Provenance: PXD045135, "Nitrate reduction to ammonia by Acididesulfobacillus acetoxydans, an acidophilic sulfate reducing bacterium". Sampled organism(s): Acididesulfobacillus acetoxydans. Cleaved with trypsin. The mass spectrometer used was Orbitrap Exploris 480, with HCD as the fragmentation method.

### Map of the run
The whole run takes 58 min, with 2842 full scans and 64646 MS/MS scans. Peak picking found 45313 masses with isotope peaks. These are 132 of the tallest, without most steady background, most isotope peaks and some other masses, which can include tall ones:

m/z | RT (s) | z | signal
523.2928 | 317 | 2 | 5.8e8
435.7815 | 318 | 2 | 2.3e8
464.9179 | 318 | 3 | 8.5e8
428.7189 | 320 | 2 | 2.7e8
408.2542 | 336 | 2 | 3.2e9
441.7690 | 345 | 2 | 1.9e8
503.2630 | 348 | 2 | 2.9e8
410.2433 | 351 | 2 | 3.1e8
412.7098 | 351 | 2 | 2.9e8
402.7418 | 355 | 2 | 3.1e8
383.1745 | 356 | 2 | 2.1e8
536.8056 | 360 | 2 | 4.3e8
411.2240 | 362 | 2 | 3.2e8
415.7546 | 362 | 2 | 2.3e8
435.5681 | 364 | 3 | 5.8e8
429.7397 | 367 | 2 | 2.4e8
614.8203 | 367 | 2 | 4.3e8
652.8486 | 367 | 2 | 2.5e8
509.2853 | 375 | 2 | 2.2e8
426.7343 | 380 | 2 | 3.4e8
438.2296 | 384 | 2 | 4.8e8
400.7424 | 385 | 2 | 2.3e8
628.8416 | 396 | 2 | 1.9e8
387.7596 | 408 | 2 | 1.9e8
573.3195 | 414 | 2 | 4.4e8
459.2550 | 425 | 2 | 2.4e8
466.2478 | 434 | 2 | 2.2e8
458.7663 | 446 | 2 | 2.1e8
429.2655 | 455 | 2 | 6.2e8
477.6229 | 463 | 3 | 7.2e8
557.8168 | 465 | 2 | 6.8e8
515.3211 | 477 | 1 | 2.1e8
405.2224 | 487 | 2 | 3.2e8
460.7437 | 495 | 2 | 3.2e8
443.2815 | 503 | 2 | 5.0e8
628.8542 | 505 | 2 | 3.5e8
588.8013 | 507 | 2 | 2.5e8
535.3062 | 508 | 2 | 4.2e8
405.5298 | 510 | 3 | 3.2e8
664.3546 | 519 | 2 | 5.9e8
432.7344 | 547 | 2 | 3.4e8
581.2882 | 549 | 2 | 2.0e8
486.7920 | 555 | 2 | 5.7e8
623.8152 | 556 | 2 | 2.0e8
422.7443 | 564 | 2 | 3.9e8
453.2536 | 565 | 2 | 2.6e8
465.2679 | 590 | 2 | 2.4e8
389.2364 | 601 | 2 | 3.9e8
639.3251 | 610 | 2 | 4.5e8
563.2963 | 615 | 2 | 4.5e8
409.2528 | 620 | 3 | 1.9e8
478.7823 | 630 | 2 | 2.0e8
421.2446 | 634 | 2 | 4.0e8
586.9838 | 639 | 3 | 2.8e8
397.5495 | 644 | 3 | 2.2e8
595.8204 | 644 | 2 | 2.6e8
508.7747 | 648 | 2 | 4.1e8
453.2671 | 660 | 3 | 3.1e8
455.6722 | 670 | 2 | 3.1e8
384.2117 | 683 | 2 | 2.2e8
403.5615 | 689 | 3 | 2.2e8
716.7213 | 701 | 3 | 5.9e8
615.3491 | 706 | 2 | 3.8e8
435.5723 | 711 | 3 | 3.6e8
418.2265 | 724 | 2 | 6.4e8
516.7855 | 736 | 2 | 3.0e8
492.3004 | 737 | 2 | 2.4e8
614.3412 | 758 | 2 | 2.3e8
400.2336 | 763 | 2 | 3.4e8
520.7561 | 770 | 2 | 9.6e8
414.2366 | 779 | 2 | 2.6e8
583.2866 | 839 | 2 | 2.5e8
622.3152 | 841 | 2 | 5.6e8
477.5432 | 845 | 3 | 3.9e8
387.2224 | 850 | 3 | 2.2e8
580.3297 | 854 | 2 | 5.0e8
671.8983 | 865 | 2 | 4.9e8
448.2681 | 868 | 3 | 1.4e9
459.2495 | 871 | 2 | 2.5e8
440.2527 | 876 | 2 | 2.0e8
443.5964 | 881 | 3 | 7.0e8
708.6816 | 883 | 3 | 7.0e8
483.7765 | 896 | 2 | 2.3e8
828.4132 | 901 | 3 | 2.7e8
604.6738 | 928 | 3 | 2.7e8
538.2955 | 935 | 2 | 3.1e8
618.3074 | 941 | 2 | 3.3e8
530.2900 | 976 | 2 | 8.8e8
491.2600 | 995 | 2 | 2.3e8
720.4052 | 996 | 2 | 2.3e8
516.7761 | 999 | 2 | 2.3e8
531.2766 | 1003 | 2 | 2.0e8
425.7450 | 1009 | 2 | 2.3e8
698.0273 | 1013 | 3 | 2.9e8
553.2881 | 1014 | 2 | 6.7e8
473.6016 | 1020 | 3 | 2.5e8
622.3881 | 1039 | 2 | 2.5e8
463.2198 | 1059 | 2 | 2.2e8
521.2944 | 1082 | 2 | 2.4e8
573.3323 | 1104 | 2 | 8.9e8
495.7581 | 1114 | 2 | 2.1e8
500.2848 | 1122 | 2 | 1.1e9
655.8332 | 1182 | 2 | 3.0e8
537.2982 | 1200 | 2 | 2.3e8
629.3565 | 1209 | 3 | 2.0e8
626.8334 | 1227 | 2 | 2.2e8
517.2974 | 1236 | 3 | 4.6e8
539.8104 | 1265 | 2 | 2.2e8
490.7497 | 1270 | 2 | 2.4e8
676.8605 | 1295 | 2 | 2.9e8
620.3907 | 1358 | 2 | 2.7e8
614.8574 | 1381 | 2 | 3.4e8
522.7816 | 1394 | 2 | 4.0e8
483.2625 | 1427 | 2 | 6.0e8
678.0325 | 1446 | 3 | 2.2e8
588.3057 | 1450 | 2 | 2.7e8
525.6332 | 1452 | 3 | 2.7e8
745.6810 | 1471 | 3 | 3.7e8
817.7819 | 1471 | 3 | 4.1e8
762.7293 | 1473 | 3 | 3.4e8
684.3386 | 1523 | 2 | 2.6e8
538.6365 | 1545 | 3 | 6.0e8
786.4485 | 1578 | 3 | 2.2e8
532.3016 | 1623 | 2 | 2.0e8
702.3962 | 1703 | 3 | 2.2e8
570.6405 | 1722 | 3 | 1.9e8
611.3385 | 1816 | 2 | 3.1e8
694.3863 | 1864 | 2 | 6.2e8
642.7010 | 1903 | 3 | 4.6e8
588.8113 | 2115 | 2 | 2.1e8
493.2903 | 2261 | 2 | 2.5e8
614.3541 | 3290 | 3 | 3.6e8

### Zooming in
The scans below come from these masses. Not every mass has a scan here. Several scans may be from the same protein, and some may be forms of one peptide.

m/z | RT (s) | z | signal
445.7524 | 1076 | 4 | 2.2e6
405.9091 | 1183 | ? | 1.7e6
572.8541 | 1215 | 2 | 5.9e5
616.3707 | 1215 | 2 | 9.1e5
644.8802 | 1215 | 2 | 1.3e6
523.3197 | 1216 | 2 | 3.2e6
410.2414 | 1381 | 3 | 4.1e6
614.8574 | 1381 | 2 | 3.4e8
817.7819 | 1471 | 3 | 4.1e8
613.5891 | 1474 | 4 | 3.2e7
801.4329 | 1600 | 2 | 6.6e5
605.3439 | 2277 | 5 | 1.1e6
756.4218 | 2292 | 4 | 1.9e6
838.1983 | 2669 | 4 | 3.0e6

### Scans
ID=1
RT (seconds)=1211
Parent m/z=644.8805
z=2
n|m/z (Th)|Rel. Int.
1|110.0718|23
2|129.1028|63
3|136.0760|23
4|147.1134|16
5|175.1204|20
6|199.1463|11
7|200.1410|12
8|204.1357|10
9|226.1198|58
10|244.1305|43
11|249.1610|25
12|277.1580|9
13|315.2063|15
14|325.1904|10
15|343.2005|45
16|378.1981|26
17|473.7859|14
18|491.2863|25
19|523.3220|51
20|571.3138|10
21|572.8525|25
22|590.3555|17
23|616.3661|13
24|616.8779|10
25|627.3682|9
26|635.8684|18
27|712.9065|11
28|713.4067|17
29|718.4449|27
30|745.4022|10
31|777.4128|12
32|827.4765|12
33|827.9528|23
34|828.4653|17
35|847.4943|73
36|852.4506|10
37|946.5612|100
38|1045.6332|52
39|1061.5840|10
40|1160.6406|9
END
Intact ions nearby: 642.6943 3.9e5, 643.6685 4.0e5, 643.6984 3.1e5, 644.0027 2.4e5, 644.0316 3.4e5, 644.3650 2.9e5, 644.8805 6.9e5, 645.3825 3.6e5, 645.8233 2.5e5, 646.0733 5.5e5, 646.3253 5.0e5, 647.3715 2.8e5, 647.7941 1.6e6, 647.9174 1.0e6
Potential peptides:
1. GSVVVEKVLSSGK - very strong, 99%
Source protein: Chaperonin GroEL (groEL, A0A8S0XW11)
Annotation:
  129.10 y(1)-H2O
  147.11 y(1)
  199.15 int(VV)
  204.14 y(2)
  226.12 b(3)-H2O
  244.13 b(3)
  315.21 a(4)
  325.19 b(4)-H2O
  343.20 b(4)
  378.20 y(4)
  473.79 y(9)²⁺
  491.29 y(5)
  523.32 y(10)²⁺
  571.31 b(6)
  572.85 y(11)²⁺
  590.36 y(6)
  616.37 y(12)²⁺
  635.87 prec-H2O²⁺
  718.44 y(7)
  847.49 y(8)
  946.56 y(9)
  1045.63 y(10)

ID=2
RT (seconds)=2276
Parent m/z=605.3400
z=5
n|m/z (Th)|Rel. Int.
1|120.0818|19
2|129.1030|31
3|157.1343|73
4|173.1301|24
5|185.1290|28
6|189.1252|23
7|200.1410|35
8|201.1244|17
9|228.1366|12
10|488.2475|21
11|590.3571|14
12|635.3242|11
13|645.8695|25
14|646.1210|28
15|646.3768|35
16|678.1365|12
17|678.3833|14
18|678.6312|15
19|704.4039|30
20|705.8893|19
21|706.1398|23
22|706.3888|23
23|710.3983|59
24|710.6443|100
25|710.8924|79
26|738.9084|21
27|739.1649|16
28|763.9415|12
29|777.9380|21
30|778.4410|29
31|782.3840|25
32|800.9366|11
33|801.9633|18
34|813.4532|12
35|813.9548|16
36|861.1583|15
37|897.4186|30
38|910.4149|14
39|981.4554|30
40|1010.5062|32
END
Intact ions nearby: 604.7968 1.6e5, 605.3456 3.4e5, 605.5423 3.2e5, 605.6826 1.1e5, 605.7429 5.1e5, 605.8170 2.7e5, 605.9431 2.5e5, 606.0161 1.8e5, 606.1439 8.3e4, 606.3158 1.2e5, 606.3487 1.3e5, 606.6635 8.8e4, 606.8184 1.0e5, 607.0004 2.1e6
Potential peptides:
1. ALEEPLRQIANNAGKEGSVVVEKVLSSGK - weak, 60%
2. something unlisted - weak, 40%
Source protein: Chaperonin GroEL (groEL, A0A8S0XW11), if the peptide is right
Annotation:
  129.10 y(1)-H2O
  157.13 a(2)
  185.13 b(2)
  590.36 y(6)
  710.89 b(13)²⁺
  801.96 y(16)²⁺

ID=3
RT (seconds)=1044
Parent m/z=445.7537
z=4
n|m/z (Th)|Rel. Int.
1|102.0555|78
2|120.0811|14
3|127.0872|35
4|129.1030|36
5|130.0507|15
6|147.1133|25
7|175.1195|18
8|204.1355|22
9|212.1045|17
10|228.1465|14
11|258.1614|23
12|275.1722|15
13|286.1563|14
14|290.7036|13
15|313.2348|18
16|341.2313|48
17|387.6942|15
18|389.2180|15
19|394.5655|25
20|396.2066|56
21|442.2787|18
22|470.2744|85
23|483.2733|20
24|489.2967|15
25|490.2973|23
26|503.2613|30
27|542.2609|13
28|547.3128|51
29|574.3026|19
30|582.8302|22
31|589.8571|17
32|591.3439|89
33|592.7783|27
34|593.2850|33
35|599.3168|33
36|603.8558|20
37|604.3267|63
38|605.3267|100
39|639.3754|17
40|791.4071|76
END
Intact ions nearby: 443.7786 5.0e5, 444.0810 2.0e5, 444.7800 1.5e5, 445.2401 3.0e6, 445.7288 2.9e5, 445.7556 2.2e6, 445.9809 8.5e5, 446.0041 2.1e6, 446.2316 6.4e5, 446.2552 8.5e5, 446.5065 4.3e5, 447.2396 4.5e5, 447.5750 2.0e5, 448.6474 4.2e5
Potential peptides:
1. RALEEPLRQIANNAGK - very strong, 99%
Source protein: Chaperonin GroEL (groEL, A0A8S0XW11)
Annotation:
  102.06 E immonium
  129.10 y(1)-H2O
  147.11 y(1)
  204.14 y(2)
  228.15 b(2)
  275.17 y(3)
  313.23 a(3)
  341.23 b(3)
  389.22 y(4)
  394.57 y(11)³⁺
  442.28 a(4)
  470.27 b(4)
  503.26 y(5)
  547.31 b(9)²⁺
  574.30 y(6)
  582.83 y(11)-NH3²⁺
  591.34 y(11)²⁺
  599.32 b(5)
  603.86 b(10)²⁺
  639.38 b(11)²⁺

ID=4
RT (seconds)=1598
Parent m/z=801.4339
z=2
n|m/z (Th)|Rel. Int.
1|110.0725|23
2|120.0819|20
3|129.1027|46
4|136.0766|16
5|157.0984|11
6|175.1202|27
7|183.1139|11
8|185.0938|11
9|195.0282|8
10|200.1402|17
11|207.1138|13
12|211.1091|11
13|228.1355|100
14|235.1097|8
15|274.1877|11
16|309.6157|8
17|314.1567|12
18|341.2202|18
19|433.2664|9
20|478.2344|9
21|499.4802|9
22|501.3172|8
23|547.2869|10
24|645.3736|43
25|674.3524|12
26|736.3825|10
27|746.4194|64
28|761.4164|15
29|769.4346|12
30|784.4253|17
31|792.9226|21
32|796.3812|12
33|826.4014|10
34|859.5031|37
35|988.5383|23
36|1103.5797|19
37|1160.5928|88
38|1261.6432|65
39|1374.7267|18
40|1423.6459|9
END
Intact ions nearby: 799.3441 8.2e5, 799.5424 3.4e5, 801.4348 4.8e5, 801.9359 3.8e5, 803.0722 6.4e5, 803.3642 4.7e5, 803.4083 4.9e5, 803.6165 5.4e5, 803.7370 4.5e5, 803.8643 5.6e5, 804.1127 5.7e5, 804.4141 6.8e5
Potential peptides:
1. LNLTGDELTGSNIVR - very strong, 99%
Source protein: Chaperonin GroEL (groEL, A0A8S0XW11)
Annotation:
  175.12 y(1)
  200.14 a(2)
  211.11 b(2)-NH3
  228.14 b(2)
  274.19 y(2)
  341.22 b(3)
  501.32 y(4)
  645.37 y(6)
  736.38 y(14)-NH3²⁺
  746.42 y(7)
  792.92 prec-NH3²⁺
  859.50 y(8)
  988.54 y(9)
  1103.58 y(10)
  1160.59 y(11)
  1261.64 y(12)
  1374.73 y(13)

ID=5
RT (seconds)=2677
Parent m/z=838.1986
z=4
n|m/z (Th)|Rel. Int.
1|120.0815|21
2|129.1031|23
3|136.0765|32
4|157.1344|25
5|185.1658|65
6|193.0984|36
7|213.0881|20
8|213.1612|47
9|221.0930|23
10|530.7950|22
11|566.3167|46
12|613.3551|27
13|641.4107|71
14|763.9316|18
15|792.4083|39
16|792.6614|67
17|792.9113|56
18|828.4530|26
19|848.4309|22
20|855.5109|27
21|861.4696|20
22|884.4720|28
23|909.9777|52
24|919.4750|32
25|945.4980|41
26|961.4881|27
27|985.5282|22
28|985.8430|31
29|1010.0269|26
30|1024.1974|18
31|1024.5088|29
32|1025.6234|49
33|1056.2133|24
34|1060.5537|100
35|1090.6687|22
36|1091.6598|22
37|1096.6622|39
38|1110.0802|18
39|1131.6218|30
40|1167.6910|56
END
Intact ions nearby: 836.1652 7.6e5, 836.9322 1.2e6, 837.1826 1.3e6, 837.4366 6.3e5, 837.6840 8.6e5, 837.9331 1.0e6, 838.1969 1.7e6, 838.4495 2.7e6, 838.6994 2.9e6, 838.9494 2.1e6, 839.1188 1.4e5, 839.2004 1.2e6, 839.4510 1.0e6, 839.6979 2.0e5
Potential peptides:
1. VLSSGKGIGFNAVTEAYEDMIAAGIVDPAKVAR - strong, 90%
Source protein: Chaperonin GroEL (groEL, A0A8S0XW11)
Annotation:
  120.08 F immonium
  136.08 Y immonium
  185.17 a(2)
  213.09 int(DP)
  213.16 b(2)
  530.80 b(11)²⁺
  566.32 b(12)²⁺
  641.41 y(6)
  763.93 y(15)²⁺
  828.45 y(16)²⁺
  855.51 y(8)
  909.98 y(17)²⁺
  945.50 y(18)²⁺
  961.49 b(19)-NH3²⁺
  1010.03 y(19)²⁺
  1025.62 y(10)
  1060.55 y(20)²⁺
  1096.66 y(11)
  1110.08 y(21)²⁺
  1131.62 b(12)
  1167.69 y(12)

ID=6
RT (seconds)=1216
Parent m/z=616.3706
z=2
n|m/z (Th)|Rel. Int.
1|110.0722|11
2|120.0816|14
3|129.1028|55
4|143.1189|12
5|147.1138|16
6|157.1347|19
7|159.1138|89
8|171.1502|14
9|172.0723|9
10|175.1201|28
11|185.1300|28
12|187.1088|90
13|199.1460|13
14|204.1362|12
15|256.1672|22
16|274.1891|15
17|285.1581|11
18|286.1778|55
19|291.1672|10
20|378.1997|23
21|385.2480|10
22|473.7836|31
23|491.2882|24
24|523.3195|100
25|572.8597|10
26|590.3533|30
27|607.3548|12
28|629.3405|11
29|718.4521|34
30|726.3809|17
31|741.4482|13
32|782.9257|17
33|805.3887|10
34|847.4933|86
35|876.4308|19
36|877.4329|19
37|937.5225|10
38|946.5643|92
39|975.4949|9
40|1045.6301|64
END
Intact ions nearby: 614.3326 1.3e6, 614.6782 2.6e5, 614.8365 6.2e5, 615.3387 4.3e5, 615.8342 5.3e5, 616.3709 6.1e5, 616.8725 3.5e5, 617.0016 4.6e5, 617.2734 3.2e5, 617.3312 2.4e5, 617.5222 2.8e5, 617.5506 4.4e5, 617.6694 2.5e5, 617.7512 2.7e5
Compared with scan 1, this peptide measures about 57.02 Da lighter. The two peak together, so the shorter may have broken off the longer in the ion source. Recurring here: that scan's y(6), y(7), y(8), y(9), y(9)²⁺, y(10), y(10)²⁺ and y(11)²⁺. Moved by the same mass: that scan's b(3) to 187.11 (b(2) here), b(4) to 286.18 (b(3) here).
Potential peptides:
1. SVVVEKVLSSGK - very strong, 99%
Source protein: Chaperonin GroEL (groEL, A0A8S0XW11)
Annotation:
  129.10 y(1)-H2O
  147.11 y(1)
  159.11 a(2)
  171.15 int(VV-CO)
  187.11 b(2)
  199.15 int(VV)
  204.14 y(2)
  286.18 b(3)
  291.17 y(3)
  378.20 y(4)
  385.25 b(4)
  473.78 y(9)²⁺
  491.29 y(5)
  523.32 y(10)²⁺
  572.86 y(11)²⁺
  590.35 y(6)
  718.45 y(7)
  741.45 b(7)
  847.49 y(8)
  946.56 y(9)
  1045.63 y(10)

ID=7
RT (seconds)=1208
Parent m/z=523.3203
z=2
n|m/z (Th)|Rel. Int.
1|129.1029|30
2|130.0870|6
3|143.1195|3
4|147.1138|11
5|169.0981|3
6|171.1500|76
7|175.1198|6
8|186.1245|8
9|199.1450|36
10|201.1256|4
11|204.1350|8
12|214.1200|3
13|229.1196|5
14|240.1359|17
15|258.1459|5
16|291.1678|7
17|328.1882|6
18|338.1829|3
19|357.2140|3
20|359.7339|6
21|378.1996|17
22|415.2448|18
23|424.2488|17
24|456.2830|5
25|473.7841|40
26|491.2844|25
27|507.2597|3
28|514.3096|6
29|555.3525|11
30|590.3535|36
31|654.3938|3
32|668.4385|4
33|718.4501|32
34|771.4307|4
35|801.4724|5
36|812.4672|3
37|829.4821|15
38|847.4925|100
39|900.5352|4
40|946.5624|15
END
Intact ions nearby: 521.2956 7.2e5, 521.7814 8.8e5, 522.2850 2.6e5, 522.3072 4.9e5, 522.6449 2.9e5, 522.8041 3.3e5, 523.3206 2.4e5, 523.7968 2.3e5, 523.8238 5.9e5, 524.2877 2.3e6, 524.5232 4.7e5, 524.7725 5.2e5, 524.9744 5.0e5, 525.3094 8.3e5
Relative to scan 6, the neutral mass is about 186.10 Da lighter. The two peak together, so the shorter may have broken off the longer in the ion source. The peaks in common include scan 6's y(3), y(4), y(5), y(6), y(7), y(8), y(9) and y(9)²⁺. Moved by the same mass: scan 6's b(4) to 199.15 (b(2) here), b(7) to 555.35 (b(5) here).
Potential peptides:
1. VVEKVLSSGK - very strong, 99%
Source protein: Chaperonin GroEL (groEL, A0A8S0XW11)
Annotation:
  129.10 y(1)-H2O
  130.09 y(1)-NH3
  147.11 y(1)
  171.15 a(2)
  186.12 y(2)-H2O
  199.15 b(2)
  201.13 int(LS)
  204.14 y(2)
  229.12 int(VE)
  240.14 int(EK-H2O)
  258.15 int(EK)
  291.17 y(3)
  328.19 b(3)
  357.21 int(VEK)
  378.20 y(4)
  415.24 y(8)-H2O²⁺
  424.25 y(8)²⁺
  456.28 b(4)
  473.78 y(9)²⁺
  491.28 y(5)
  514.31 prec-H2O²⁺
  555.35 b(5)
  590.35 y(6)
  668.44 b(6)
  718.45 y(7)
  829.48 y(8)-H2O
  847.49 y(8)
  946.56 y(9)

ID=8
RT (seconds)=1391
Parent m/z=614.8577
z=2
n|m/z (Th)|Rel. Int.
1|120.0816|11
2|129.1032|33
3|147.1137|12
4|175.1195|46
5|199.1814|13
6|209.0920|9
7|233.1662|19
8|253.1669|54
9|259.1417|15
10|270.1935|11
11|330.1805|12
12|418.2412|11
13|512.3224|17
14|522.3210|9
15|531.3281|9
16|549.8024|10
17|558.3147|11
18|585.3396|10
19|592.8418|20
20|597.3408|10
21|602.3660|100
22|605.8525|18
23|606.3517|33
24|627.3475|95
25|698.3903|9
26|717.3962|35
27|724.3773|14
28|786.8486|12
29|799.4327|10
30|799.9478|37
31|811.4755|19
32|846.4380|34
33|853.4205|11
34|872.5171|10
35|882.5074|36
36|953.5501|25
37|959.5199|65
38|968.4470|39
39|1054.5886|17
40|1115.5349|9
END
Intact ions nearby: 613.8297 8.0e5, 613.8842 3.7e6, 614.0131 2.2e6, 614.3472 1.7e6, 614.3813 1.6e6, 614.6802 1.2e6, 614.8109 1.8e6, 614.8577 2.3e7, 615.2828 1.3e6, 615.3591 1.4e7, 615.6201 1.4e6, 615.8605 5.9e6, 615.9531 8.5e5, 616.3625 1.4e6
Potential peptides:
1. LRIEDALAATR - very strong, 99%
Source protein: Chaperonin GroEL (groEL, A0A8S0XW11)
Annotation:
  175.12 y(1)
  253.17 b(2)-NH3
  259.14 y(2)-NH3
  270.19 b(2)
  330.18 y(3)-NH3
  418.24 y(4)
  512.32 b(4)
  531.33 y(5)
  549.80 y(10)-NH3²⁺
  558.31 y(10)²⁺
  585.34 y(6)-NH3
  602.37 y(6)
  605.85 prec-H2O²⁺
  606.35 prec-NH3²⁺
  627.35 b(5)
  698.39 b(6)
  717.40 y(7)
  811.48 b(7)
  846.44 y(8)
  882.51 b(8)
  953.55 b(9)
  959.52 y(9)
  1054.59 b(10)

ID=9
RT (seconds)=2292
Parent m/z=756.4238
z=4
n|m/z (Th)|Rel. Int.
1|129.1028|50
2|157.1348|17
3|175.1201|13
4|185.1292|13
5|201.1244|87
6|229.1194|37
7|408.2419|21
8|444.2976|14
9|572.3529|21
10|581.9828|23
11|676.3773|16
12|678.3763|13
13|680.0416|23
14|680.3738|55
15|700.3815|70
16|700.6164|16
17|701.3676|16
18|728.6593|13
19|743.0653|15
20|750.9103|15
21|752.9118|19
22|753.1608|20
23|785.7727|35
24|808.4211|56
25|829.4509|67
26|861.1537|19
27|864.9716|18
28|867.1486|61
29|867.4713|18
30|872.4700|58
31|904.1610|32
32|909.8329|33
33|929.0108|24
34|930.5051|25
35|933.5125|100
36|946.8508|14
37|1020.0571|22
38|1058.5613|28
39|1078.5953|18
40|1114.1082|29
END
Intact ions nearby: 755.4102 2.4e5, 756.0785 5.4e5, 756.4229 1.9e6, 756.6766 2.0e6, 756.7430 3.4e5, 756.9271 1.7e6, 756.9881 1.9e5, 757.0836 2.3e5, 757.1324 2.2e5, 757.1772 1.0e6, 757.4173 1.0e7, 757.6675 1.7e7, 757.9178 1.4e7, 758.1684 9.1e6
Potential peptides:
1. ALEEPLRQIANNAGKEGSVVVEKVLSSGK - weak, 60%
2. something unlisted - weak, 40%
Source protein: Chaperonin GroEL (groEL, A0A8S0XW11), if the peptide is right
Annotation:
  129.10 y(1)-H2O
  157.13 a(2)
  185.13 b(2)
  700.38 y(14)-H2O²⁺
  946.85 y(27)³⁺

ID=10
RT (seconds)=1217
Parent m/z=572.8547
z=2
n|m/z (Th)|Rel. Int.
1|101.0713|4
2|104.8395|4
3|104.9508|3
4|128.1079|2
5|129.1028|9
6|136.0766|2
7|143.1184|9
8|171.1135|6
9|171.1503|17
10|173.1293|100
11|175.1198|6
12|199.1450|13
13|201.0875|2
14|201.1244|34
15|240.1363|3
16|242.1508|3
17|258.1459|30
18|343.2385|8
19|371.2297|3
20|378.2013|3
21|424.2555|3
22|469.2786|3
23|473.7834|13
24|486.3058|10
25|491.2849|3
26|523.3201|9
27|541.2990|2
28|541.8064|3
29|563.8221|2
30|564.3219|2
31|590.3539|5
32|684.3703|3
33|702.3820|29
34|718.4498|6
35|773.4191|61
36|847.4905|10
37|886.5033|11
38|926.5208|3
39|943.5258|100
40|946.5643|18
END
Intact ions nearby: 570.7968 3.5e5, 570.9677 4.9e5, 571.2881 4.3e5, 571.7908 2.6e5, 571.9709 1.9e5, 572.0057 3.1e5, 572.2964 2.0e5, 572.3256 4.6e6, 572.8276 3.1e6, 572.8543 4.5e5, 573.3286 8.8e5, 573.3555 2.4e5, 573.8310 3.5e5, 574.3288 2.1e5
Compared with scan 6, the neutral mass is about 87.03 Da lighter. The two peak together, so the shorter may have broken off the longer in the ion source. The peaks in common include scan 6's y(4), y(5), y(6), y(7), y(8), y(9), y(9)²⁺ and y(10)²⁺. Shifted by that mass: that scan's b(3) to 199.15 (b(2) here).
Potential peptides:
1. VVVEKVLSSGK - very strong, 99%
Source protein: Chaperonin GroEL (groEL, A0A8S0XW11)
Annotation:
  129.10 y(1)-H2O
  171.15 a(2)
  199.15 b(2)
  378.20 y(4)
  424.26 y(8)²⁺
  473.78 y(9)²⁺
  491.28 y(5)
  523.32 y(10)²⁺
  590.35 y(6)
  718.45 y(7)
  847.49 y(8)
  946.56 y(9)

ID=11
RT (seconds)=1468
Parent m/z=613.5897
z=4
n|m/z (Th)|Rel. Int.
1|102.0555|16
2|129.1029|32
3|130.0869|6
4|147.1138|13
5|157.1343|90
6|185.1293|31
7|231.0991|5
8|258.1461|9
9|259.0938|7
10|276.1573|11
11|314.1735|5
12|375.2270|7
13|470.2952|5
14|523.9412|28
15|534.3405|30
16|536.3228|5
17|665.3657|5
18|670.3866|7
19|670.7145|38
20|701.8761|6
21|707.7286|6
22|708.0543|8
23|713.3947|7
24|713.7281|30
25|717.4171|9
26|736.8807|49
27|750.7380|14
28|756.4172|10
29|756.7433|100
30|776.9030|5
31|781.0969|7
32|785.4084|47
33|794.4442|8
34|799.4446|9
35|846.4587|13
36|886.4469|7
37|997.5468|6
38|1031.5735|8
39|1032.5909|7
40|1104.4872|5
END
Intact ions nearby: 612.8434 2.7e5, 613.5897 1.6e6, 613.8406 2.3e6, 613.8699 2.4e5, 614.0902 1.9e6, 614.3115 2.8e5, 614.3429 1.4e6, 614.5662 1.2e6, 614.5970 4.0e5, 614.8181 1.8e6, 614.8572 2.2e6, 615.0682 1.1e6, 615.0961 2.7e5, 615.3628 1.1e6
Potential peptides:
1. ALEEPLRQIANNAGKEGSVVVEK - strong, 90%
Source protein: Chaperonin GroEL (groEL, A0A8S0XW11)
Annotation:
  102.06 E immonium
  129.10 y(1)-H2O
  130.09 y(1)-NH3
  147.11 y(1)
  157.13 a(2)
  185.13 b(2)
  258.15 y(2)-H2O
  276.16 y(2)
  314.17 b(3)
  375.23 y(3)
  670.39 y(19)³⁺
  701.88 b(13)-H2O²⁺
  713.39 y(20)³⁺
  717.42 y(7)
  756.42 y(21)³⁺
  794.44 b(15)-H2O²⁺
  846.46 y(8)
  1031.57 y(10)
  1032.59 b(9)-H2O

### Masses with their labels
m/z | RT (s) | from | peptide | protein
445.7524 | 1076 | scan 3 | RALEEPLRQIANNAGK | groEL
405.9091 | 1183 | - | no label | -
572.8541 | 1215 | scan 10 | VVVEKVLSSGK | groEL
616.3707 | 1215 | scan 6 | SVVVEKVLSSGK | groEL
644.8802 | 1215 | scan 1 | GSVVVEKVLSSGK | groEL
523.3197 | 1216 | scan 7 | VVEKVLSSGK | groEL
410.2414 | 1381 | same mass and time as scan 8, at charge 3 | LRIEDALAATR | groEL
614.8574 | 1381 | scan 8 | LRIEDALAATR | groEL
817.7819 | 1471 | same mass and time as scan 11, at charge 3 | ALEEPLRQIANNAGKEGSVVVEK | groEL
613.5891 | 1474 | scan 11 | ALEEPLRQIANNAGKEGSVVVEK | groEL
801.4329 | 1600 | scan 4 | LNLTGDELTGSNIVR | groEL
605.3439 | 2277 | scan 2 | ALEEPLRQIANNAGKEGSVVVEKVLSSGK (uncertain) | groEL, if the peptide is right
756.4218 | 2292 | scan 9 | ALEEPLRQIANNAGKEGSVVVEKVLSSGK (uncertain) | groEL, if the peptide is right
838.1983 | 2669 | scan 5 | VLSSGKGIGFNAVTEAYEDMIAAGIVDPAKVAR | groEL

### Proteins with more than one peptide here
- Scans 1, 3, 4, 5, 6, 7, 8, 10 and 11: 9 peptides of Chaperonin GroEL (groEL, A0A8S0XW11). These scans cover residues 392-402 and 427-498 of its 546 residues. Scans 2 and 9 may belong here too.